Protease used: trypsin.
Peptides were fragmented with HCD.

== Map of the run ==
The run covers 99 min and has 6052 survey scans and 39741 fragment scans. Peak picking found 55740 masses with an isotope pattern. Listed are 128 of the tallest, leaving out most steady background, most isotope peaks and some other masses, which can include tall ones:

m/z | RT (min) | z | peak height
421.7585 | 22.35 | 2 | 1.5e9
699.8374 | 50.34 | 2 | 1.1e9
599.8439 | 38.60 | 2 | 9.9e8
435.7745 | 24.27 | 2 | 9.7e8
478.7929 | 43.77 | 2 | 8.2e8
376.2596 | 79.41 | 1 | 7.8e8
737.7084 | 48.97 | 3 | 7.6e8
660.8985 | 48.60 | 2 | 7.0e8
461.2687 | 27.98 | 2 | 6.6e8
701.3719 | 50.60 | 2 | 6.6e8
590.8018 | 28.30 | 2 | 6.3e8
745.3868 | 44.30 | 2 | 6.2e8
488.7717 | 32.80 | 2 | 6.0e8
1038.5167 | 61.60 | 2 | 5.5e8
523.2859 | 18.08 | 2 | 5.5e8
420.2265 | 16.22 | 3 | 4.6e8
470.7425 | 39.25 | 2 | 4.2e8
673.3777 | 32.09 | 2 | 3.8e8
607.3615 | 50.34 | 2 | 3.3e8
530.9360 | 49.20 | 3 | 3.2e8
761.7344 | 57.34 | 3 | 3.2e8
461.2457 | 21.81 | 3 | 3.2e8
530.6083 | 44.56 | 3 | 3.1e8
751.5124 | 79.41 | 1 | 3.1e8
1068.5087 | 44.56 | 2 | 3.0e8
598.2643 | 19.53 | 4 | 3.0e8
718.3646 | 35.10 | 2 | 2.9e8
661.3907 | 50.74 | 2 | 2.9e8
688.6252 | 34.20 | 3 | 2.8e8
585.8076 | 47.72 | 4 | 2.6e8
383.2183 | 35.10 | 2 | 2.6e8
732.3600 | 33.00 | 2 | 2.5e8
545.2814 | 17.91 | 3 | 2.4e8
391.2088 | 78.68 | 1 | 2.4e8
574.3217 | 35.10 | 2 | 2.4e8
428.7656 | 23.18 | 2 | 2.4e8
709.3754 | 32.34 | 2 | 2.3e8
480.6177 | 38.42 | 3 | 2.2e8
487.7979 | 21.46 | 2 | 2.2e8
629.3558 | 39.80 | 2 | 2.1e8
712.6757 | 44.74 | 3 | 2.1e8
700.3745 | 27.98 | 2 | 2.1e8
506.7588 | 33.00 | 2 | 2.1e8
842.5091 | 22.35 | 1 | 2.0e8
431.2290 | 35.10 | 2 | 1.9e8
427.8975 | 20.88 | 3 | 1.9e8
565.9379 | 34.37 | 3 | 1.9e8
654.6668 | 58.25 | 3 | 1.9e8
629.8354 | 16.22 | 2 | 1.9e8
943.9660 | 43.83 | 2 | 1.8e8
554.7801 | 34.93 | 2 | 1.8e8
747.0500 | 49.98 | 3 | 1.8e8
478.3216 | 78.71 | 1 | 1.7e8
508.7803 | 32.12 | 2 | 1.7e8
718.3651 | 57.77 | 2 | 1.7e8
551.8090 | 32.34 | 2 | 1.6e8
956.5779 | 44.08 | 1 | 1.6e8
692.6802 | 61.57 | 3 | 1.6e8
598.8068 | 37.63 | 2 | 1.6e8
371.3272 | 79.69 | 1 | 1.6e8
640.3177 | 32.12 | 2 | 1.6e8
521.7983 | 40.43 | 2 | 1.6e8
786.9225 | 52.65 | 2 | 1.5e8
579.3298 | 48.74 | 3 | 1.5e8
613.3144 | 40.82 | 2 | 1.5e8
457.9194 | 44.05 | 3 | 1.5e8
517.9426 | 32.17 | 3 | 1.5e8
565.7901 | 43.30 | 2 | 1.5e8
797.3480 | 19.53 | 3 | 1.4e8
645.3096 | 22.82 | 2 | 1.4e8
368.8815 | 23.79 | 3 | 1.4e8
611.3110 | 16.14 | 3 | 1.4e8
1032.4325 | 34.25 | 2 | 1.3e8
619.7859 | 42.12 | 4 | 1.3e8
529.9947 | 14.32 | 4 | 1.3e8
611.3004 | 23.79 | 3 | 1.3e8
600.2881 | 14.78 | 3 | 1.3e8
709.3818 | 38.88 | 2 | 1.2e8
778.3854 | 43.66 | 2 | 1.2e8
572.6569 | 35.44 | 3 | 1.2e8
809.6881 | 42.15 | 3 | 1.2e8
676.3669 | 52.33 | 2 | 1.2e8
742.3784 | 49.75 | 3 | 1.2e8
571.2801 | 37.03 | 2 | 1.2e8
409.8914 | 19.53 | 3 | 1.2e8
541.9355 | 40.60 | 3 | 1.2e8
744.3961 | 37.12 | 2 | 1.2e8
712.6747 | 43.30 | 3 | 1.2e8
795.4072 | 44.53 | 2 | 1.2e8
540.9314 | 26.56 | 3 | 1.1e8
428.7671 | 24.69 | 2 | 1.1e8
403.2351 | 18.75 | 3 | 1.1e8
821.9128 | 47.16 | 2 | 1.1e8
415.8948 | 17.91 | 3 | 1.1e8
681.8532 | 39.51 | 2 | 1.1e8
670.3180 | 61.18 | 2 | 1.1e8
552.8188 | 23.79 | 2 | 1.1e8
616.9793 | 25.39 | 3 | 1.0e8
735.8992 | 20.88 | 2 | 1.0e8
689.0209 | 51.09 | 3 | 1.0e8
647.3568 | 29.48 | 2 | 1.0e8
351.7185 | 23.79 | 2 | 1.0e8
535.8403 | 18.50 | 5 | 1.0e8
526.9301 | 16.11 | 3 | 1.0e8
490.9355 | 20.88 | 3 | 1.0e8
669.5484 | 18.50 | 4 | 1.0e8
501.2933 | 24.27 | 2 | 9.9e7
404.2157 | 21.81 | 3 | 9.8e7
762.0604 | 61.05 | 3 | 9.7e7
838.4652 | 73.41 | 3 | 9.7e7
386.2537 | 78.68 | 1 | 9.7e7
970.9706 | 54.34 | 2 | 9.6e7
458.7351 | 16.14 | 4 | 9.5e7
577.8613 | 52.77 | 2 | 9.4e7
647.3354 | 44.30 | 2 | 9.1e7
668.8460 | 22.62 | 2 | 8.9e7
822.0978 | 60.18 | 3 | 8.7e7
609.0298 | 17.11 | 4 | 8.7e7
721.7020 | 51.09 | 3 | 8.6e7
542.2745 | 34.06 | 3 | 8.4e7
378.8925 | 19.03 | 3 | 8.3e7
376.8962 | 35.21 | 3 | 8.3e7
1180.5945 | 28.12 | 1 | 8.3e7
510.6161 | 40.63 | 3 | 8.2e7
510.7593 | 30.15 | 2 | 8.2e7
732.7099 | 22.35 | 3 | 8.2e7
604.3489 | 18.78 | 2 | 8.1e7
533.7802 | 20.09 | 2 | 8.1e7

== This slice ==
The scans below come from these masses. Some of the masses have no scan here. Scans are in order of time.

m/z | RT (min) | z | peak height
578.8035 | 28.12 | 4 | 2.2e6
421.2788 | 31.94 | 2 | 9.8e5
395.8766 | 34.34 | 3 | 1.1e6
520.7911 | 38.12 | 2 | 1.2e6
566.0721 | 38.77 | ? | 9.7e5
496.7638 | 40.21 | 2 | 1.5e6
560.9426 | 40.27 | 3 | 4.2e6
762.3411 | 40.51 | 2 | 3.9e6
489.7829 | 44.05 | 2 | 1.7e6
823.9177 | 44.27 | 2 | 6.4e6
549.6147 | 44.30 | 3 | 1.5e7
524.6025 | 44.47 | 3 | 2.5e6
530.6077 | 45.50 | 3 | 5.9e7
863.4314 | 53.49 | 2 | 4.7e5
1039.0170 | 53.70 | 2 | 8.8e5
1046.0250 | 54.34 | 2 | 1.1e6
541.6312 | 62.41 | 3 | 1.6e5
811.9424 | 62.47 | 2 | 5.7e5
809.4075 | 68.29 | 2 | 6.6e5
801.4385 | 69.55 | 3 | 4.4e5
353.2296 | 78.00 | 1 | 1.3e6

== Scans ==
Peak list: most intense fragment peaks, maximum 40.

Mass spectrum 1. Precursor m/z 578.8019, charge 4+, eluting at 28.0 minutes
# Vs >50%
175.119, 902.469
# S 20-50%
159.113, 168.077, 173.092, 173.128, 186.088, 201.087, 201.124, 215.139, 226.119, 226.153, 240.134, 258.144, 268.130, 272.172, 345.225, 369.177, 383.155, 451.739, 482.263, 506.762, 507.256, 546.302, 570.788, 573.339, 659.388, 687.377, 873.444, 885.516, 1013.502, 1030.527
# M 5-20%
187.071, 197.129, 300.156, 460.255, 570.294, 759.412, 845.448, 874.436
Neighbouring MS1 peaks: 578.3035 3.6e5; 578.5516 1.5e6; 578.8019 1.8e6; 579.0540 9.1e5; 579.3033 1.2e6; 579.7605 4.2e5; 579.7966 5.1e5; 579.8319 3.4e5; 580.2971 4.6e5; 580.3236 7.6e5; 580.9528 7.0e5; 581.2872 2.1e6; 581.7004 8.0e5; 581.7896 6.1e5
Annotation:
* 175.12 = y1 +R
* 546.30 = y4 +NKE
* 659.39 = y5 +I
* 845.45 = y7 +GE
* 902.47 = y8 +G
* 451.74 = y8(2+)
* 1030.53 = y9 +Q
* 258.14 = b2 +EK
* 1013.50 = y9-NH3
* 506.76 = y9-H2O(2+)
* 507.26 = y9-NH3(2+)
* 240.13 = b2-H2O
* 369.18 = b3-H2O
* 482.26 = b4-H2O
* 173.09 = internal EA-CO
* 186.09 = internal QG
* 187.07 = internal GE
* 201.09 = internal EA
* 226.12 = internal PQ
* 300.16 = internal VEA
Peptide call: EKELPQGSVEALQGGEINKER as its M+1 isotope - 0.85

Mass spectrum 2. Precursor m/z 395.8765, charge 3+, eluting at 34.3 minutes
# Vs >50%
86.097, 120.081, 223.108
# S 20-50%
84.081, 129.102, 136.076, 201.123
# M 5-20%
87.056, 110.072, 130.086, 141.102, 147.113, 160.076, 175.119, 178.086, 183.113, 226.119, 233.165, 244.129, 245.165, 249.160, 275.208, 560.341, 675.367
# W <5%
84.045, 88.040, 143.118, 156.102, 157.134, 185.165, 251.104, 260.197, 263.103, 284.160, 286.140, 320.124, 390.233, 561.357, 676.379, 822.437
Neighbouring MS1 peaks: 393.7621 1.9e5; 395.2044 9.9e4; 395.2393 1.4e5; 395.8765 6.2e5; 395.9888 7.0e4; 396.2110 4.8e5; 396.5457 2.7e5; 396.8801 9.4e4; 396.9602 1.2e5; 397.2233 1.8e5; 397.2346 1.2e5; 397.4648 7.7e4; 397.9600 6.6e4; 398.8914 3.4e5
Annotation:
* 147.11 = y1 +K
* 275.21 = y2 +K
* 390.23 = y3 +D
* 560.34 = y5 +GL
* 675.37 = y6 +D
* 822.44 = y7 +F
* 251.10 = b2 +SY
* 129.10 = y1-H2O
* 130.09 = y1-NH3
* 223.11 = a2
* 244.13 = internal DK
* 263.10 = internal FD
* 286.14 = internal DGL
* 320.12 = internal FDG
* 84.08 = immonium K-NH3
* 86.10 = immonium L/I
* 88.04 = immonium D
* 120.08 = immonium F
* 136.08 = immonium Y
Peptide call: SYLFDGLDKK - 0.95

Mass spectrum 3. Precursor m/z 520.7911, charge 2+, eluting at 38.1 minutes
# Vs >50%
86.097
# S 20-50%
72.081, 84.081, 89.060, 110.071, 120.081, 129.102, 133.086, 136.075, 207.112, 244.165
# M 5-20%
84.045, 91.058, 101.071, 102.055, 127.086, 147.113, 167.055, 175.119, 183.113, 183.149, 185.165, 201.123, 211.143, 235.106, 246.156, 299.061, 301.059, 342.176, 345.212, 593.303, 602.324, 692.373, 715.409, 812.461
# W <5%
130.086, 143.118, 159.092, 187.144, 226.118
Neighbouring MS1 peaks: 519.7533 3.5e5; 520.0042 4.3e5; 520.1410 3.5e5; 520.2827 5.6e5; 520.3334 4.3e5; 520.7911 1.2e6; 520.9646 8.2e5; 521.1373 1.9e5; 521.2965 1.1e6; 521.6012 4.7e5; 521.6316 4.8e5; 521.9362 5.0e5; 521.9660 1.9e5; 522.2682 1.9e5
Annotation:
* 175.12 = y1 +R
* 246.16 = y2 +A
* 602.32 = y5 +NLE
* 715.41 = y6 +L
* 812.46 = y7 +P
* 201.12 = a2
* 84.05 = immonium E-H2O
* 86.10 = immonium L/I
* 102.06 = immonium E
Peptide call: LDPLNLEAR - 0.99

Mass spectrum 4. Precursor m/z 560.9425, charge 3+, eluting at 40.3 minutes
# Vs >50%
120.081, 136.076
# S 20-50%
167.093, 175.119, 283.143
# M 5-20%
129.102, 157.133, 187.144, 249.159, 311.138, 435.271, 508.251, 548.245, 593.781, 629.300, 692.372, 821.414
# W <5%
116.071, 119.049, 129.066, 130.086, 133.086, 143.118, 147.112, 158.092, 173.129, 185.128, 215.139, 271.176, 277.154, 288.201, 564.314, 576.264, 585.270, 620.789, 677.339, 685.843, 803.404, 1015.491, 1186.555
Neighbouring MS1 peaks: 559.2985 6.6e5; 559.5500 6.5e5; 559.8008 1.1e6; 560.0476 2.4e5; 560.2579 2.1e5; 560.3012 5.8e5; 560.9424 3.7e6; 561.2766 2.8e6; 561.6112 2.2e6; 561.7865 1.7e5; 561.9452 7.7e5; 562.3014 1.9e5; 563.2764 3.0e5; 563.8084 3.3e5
Annotation:
* 175.12 = y1 +R
* 288.20 = y2 +L
* 435.27 = y3 +F
* 564.31 = y4 +E
* 692.37 = y5 +Q
* 821.41 = y6 +E
* 1015.49 = y7 +H(cam)
* 508.25 = y7(2+)
* 1186.56 = y9 +GN
* 593.78 = y9(2+)
* 629.30 = y10(2+) +A
* 685.84 = y11(2+) +L
* 311.14 = b2 +FY
* 158.09 = y1-NH3
* 271.18 = y2-NH3
* 803.40 = y6-H2O
* 585.27 = y9-NH3(2+)
* 620.79 = y10-NH3(2+)
* 283.14 = a2
* 129.07 = internal AG
* 157.13 = internal LA-CO
* 185.13 = internal LA
* 249.16 = internal YL-CO
* 277.15 = internal YL
* 120.08 = immonium F
* 136.08 = immonium Y
Peptide call: FYLAGNH(cam)EQEFLR - 0.75

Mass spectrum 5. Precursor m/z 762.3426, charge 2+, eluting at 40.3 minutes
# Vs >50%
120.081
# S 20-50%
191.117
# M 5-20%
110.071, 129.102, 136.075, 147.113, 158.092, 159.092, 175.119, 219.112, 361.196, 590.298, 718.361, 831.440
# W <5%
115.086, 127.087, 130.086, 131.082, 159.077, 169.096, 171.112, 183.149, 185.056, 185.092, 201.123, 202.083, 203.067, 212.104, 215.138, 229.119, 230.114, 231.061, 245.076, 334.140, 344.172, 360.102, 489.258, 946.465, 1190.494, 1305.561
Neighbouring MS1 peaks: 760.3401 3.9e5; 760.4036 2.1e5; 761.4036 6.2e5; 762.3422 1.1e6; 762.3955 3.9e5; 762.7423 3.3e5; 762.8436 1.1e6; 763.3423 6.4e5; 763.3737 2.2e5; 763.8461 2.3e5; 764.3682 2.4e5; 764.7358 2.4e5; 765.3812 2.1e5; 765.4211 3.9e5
Annotation:
* 175.12 = y1 +R
* 361.20 = y2 +W
* 489.26 = y3 +Q
* 590.30 = y4 +T
* 718.36 = y5 +Q
* 831.44 = y6 +L
* 946.47 = y7 +D
* 1305.56 = y10 +DDE
* 219.11 = b2 +FA
* 334.14 = b3 +D
* 158.09 = y1-NH3
* 344.17 = y2-NH3
* 191.12 = a2
* 201.12 = internal DL-CO
* 203.07 = internal DD-CO
* 212.10 = internal QT-H2O
* 229.12 = internal DL
* 230.11 = internal QT
* 231.06 = internal DD
* 245.08 = internal DE
* 360.10 = internal DDE
* 120.08 = immonium F
* 159.09 = immonium W
Peptide call: FADDEDLQTQWR - 0.99

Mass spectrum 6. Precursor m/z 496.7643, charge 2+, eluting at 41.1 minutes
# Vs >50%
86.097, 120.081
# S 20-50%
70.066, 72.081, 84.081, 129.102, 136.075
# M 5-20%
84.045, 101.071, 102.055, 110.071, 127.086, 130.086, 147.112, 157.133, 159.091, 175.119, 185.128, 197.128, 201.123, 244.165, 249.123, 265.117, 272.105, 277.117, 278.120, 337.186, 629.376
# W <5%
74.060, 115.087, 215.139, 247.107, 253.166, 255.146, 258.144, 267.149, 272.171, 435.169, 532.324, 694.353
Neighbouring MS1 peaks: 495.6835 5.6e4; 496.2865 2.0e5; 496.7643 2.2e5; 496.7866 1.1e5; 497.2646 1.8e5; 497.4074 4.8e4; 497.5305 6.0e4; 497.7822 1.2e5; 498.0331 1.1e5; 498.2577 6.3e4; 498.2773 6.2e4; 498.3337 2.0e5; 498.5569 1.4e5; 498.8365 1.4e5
Annotation:
* 175.12 = y1 +R
* 272.17 = y2 +P
* 532.32 = y4 +FL
* 629.38 = y5 +P
* 255.15 = y2-NH3
* 102.06 = a1
* 265.12 = a2
* 70.07 = immonium P
* 84.05 = immonium E-H2O
* 86.10 = immonium L/I
* 120.08 = immonium F
* 136.08 = immonium Y
Peptide call: EYAPFLPR - 0.95

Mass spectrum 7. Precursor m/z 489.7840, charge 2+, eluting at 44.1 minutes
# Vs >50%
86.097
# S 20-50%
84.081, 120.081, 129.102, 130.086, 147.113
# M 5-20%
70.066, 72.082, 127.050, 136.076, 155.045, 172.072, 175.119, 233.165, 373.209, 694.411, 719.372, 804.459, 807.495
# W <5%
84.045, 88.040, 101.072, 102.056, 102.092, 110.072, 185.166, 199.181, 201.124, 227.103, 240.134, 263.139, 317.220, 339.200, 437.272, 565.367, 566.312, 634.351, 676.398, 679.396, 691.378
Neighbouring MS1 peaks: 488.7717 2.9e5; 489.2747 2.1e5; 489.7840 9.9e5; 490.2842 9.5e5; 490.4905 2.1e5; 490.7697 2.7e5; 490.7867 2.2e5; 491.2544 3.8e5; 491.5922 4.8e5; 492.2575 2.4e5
Annotation:
* 147.11 = y1 +K
* 317.22 = y3 +GL
* 719.37 = b7
* 129.10 = y1-H2O
* 130.09 = y1-NH3
* 240.13 = b2-H2O
* 691.38 = a7
* 72.08 = immonium V
* 84.05 = immonium E-H2O
* 84.08 = immonium K-NH3
* 86.10 = immonium L/I
* 102.06 = immonium E
* 120.08 = immonium F
Peptide call: KETGFVGLK - 0.35

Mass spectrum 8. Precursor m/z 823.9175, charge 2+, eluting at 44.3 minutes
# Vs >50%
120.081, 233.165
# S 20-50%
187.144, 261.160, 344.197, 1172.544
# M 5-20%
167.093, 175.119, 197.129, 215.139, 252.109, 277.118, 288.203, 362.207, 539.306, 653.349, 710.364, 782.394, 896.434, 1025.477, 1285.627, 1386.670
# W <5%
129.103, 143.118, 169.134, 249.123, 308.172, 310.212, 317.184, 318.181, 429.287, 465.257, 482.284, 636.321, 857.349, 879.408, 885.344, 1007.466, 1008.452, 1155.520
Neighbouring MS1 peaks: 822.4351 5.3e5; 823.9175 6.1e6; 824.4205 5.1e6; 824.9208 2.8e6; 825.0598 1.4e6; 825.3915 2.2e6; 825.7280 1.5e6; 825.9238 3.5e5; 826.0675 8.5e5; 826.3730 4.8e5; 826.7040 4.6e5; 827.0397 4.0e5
Annotation:
* 175.12 = y1 +R
* 288.20 = y2 +I
* 482.28 = y3 +H(cam)
* 539.31 = y4 +G
* 653.35 = y5 +N
* 782.39 = y6 +E
* 896.43 = y7 +N
* 1025.48 = y8 +E
* 1172.54 = y9 +F
* 1285.63 = y10 +L
* 1386.67 = y11 +T
* 261.16 = b2 +FL
* 362.21 = b3 +T
* 465.26 = y3-NH3
* 636.32 = y5-NH3
* 879.41 = y7-NH3
* 1007.47 = y8-H2O
* 1008.45 = y8-NH3
* 1155.52 = y9-NH3
* 344.20 = b3-H2O
* 233.17 = a2
* 187.14 = internal LT-CO
* 197.13 = internal LT-H2O
* 215.14 = internal LT
* 249.12 = internal FE-CO
* 252.11 = internal GH(cam)
* 277.12 = internal FE
* 308.17 = internal H(cam)I
* 120.08 = immonium F
Peptide call: FLTLFENENGH(cam)IR - 0.90

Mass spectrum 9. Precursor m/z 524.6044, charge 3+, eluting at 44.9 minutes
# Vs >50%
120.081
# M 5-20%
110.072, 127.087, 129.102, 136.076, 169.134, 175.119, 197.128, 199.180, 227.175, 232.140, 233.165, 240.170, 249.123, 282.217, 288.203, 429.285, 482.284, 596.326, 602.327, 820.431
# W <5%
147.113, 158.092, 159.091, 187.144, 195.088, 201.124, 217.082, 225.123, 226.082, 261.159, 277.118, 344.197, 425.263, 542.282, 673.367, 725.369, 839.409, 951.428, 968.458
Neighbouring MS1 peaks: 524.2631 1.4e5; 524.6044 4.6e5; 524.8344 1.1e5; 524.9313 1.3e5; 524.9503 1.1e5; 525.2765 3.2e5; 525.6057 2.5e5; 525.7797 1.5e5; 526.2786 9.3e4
Compared with scan 8, this peptide measures about 75.03 Da lighter. Shared peaks include scan 8's b2, y1 and y2.
Annotation:
* 175.12 = y1 +R
* 288.20 = y2 +I
* 425.26 = y3 +H
* 482.28 = y4 +G
* 596.33 = y5 +N
* 725.37 = y6 +E
* 839.41 = y7 +N
* 968.46 = y8 +E
* 261.16 = b2 +FL
* 344.20 = b3 +T(-h2o)
* 158.09 = y1-NH3
* 951.43 = y8-NH3
* 233.17 = a2
* 169.13 = internal LT(-h2o)-CO
* 195.09 = internal GH
* 197.13 = internal LT(-h2o)
* 249.12 = internal FE-CO
* 277.12 = internal FE
* 110.07 = immonium H
* 120.08 = immonium F
Peptide call: FLT(-h2o)LFENENGHIR - 0.85

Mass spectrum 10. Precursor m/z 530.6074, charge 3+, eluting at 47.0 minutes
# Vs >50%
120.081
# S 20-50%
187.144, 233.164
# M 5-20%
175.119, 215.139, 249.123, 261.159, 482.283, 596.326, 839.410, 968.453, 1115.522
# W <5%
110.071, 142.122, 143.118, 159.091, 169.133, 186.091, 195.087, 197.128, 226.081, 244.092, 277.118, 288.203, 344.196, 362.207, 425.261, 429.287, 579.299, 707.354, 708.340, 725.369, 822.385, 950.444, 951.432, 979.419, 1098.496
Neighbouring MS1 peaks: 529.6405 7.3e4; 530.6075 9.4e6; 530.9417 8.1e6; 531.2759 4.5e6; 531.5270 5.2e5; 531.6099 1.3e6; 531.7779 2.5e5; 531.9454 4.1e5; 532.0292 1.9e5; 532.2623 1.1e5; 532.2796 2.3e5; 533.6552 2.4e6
Compared with scan 8, the neutral mass is about 57.02 Da lighter. Shared peaks include scan 8's b2, b3, y1 and y2. Moved by the same mass: scan 8's y3 to 425.26, y4 to 482.28, y5 to 596.33, y6 to 725.37, y7 to 839.41.
Annotation:
* 175.12 = y1 +R
* 288.20 = y2 +I
* 425.26 = y3 +H
* 482.28 = y4 +G
* 596.33 = y5 +N
* 725.37 = y6 +E
* 839.41 = y7 +N
* 968.45 = y8 +E
* 1115.52 = y9 +F
* 261.16 = b2 +FL
* 362.21 = b3 +T
* 579.30 = y5-NH3
* 707.35 = y6-H2O
* 822.39 = y7-NH3
* 950.44 = y8-H2O
* 951.43 = y8-NH3
* 1098.50 = y9-NH3
* 344.20 = b3-H2O
* 233.16 = a2
* 187.14 = internal LT-CO
* 195.09 = internal GH
* 197.13 = internal LT-H2O
* 215.14 = internal LT
* 226.08 = internal EN-H2O
* 244.09 = internal EN
* 249.12 = internal FE-CO
* 277.12 = internal FE
* 110.07 = immonium H
* 120.08 = immonium F
Peptide call: FLTLFENENGHIR - 0.99

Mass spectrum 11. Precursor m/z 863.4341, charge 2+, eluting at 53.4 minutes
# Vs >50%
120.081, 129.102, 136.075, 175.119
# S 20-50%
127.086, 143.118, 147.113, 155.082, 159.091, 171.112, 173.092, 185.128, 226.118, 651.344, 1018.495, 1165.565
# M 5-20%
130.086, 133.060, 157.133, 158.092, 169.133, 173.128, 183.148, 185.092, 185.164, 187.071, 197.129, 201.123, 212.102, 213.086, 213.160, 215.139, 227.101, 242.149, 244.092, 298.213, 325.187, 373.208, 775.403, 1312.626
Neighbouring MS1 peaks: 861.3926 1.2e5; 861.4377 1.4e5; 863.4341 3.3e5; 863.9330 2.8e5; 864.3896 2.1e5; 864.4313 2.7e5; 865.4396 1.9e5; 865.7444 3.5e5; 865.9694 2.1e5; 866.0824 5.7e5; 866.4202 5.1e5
Annotation:
* 175.12 = y1 +R
* 775.40 = y7
* 1018.50 = y9 +NE
* 1165.57 = y10 +F
* 1312.63 = y11 +F
* 171.11 = b2 +GL
* 242.15 = b3 +A
* 158.09 = y1-NH3
* 325.19 = b4-H2O
* 143.12 = a2
* 373.21 = internal TSLA
* 120.08 = immonium F
Peptide call: GLATAFFNENNTSLAR - 0.90

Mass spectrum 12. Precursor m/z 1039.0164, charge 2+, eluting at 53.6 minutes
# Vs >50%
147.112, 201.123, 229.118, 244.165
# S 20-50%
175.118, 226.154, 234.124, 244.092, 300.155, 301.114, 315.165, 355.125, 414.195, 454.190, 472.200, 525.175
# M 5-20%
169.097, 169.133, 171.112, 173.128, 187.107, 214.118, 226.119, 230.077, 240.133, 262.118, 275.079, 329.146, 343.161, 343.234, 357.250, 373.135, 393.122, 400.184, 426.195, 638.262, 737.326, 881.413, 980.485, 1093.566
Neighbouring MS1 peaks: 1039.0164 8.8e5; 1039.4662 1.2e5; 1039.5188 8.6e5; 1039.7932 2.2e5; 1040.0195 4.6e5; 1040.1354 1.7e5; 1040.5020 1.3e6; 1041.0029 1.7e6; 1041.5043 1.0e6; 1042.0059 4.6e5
Annotation:
* 147.11 = y1 +K
* 244.17 = y2 +P
* 357.25 = y3 +I
* 881.41 = y8
* 980.49 = y9 +V
* 1093.57 = y10 +I
* 229.12 = b2 +VE
* 300.16 = b3 +A
* 472.20 = b5 +GD
* 226.15 = y2-H2O
* 454.19 = b5-H2O
* 201.12 = a2
* 214.12 = internal VN
* 230.08 = internal ND
* 244.09 = internal AGD
* 275.08 = internal GGC(cam)
* 301.11 = internal NDA
* 329.15 = internal DVN
* 343.16 = internal AGDV
* 373.14 = internal EAGD
* 400.18 = internal VNDA
* 414.20 = internal NDAI
Peptide call: VEAGDVNDAIIVGGC(cam)SYIPK - 0.90

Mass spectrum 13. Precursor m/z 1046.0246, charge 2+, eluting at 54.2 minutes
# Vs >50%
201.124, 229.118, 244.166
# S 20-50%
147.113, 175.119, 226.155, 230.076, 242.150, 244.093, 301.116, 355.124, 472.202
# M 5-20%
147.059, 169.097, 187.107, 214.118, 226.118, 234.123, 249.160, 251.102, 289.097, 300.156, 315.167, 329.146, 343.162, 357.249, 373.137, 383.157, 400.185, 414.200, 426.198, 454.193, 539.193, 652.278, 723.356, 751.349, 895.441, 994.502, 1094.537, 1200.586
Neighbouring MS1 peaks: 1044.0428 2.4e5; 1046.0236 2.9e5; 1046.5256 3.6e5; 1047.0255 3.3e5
Annotation:
* 147.11 = y1 +K
* 244.17 = y2 +P
* 357.25 = y3 +I
* 895.44 = y8
* 994.50 = y9 +V
* 229.12 = b2 +VE
* 300.16 = b3 +A
* 472.20 = b5 +GD
* 226.16 = y2-H2O
* 454.19 = b5-H2O
* 201.12 = a2
* 214.12 = internal VN
* 230.08 = internal ND
* 244.09 = internal AGD
* 251.10 = internal SY
* 289.10 = internal GGC(pam)
* 301.12 = internal NDA
* 329.15 = internal DVN
* 343.16 = internal AGDV
* 373.14 = internal EAGD
* 400.19 = internal VNDA
* 414.20 = internal NDAI
Peptide call: VEAGDVNDAIIVGGC(pam)SYIPK - 0.35

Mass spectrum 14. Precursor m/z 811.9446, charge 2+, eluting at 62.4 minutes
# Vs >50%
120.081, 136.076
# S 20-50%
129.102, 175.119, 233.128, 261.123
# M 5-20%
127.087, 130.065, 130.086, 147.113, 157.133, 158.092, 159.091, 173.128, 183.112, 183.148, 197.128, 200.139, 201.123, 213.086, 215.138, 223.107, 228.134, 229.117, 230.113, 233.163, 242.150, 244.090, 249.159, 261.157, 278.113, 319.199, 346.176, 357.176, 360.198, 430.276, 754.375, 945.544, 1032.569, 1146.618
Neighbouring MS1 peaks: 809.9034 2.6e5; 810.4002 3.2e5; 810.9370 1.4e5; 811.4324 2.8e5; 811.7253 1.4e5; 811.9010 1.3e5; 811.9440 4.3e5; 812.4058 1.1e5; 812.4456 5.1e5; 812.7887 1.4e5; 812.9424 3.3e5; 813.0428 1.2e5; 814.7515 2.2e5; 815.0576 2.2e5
Annotation:
* 175.12 = y1 +R
* 430.28 = y4 +AAL
* 945.54 = y9
* 1032.57 = y10 +S
* 1146.62 = y11 +N
* 201.12 = b2 +LS
* 158.09 = y1-NH3
* 183.11 = b2-H2O
* 346.18 = b3-H2O
* 173.13 = a2
* 136.08 = immonium Y
Peptide call: LSYLNSSSIIDAALR - 0.90

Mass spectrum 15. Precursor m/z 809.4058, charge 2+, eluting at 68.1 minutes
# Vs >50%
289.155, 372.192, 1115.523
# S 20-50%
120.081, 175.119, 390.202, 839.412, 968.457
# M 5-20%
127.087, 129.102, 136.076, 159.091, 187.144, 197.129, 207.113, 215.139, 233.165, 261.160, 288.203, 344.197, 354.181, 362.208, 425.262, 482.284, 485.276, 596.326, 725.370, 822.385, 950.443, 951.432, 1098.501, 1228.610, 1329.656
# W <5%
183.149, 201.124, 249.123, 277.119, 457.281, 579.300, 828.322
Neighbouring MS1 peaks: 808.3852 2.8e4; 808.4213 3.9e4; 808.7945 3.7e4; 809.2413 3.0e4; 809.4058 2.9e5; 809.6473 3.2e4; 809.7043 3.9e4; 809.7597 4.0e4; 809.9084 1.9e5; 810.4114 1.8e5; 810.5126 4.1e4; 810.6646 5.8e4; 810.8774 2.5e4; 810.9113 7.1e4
Against scan 10, the neutral mass is about 28.00 Da heavier. Recurring here: scan 10's y2, y3, y4, y5, y6, y7, y8 and y9. Moved by the same mass: scan 10's b2 to 289.16, b3 to 390.20.
Annotation:
* 175.12 = y1 +R
* 288.20 = y2 +I
* 425.26 = y3 +H
* 482.28 = y4 +G
* 596.33 = y5 +N
* 725.37 = y6 +E
* 839.41 = y7 +N
* 968.46 = y8 +E
* 1115.52 = y9 +F
* 1228.61 = y10 +L
* 1329.66 = y11 +T
* 289.16 = b2 +(fo)-FL
* 390.20 = b3 +T
* 579.30 = y5-NH3
* 354.18 = y6-H2O(2+)
* 822.39 = y7-NH3
* 950.44 = y8-H2O
* 951.43 = y8-NH3
* 1098.50 = y9-NH3
* 372.19 = b3-H2O
* 485.28 = b4-H2O
* 261.16 = a2
* 362.21 = a3
* 187.14 = internal LT-CO
* 197.13 = internal LT-H2O
* 215.14 = internal LT
* 249.12 = internal FE-CO
* 277.12 = internal FE
* 120.08 = immonium F
Peptide call: (fo)-FLTLFENENGHIR - 0.85

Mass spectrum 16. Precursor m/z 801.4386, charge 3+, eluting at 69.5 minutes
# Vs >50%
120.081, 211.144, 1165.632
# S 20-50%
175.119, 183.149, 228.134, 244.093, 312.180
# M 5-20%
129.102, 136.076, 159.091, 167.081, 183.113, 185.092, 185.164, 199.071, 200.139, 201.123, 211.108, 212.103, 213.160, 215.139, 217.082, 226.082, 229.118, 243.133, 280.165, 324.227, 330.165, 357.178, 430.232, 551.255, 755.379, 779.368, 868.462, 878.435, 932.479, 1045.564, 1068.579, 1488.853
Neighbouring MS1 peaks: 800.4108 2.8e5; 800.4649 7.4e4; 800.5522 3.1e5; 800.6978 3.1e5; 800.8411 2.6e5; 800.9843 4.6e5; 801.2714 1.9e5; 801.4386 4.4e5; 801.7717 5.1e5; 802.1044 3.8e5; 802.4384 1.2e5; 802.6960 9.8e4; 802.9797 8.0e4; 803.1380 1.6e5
Annotation:
* 175.12 = y1 +R
* 312.18 = y2 +H
* 755.38 = y6
* 868.46 = y7 +L
* 1068.58 = y9 +SI
* 1165.63 = y10 +P
* 1488.85 = y13 +PLI
* 228.13 = b2 +IN
* 357.18 = b3 +E
* 211.11 = b2-NH3
* 200.14 = a2
* 324.23 = internal PLI
* 330.17 = internal SEI
Peptide call: INESEIVEPLIPSILSNLEHR - 0.90

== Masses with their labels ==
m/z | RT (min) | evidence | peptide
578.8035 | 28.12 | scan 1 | EKELPQGSVEALQGGEINKER as its M+1 isotope
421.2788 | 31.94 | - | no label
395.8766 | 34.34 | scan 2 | SYLFDGLDKK
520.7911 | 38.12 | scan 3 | LDPLNLEAR
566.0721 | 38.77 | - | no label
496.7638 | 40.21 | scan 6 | EYAPFLPR
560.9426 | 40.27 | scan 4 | FYLAGNH(cam)EQEFLR (uncertain)
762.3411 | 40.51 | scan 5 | FADDEDLQTQWR
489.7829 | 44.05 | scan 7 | KETGFVGLK (only a guess)
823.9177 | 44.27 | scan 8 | FLTLFENENGH(cam)IR
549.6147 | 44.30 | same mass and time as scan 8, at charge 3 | FLTLFENENGH(cam)IR
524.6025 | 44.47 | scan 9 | FLT(-h2o)LFENENGHIR
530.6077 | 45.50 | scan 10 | FLTLFENENGHIR
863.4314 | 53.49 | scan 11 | GLATAFFNENNTSLAR
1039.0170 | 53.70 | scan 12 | VEAGDVNDAIIVGGC(cam)SYIPK
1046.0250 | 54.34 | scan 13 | VEAGDVNDAIIVGGC(pam)SYIPK (only a guess)
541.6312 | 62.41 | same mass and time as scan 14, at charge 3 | LSYLNSSSIIDAALR
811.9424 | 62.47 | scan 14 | LSYLNSSSIIDAALR
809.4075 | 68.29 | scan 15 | (fo)-FLTLFENENGHIR
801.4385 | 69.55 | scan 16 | INESEIVEPLIPSILSNLEHR
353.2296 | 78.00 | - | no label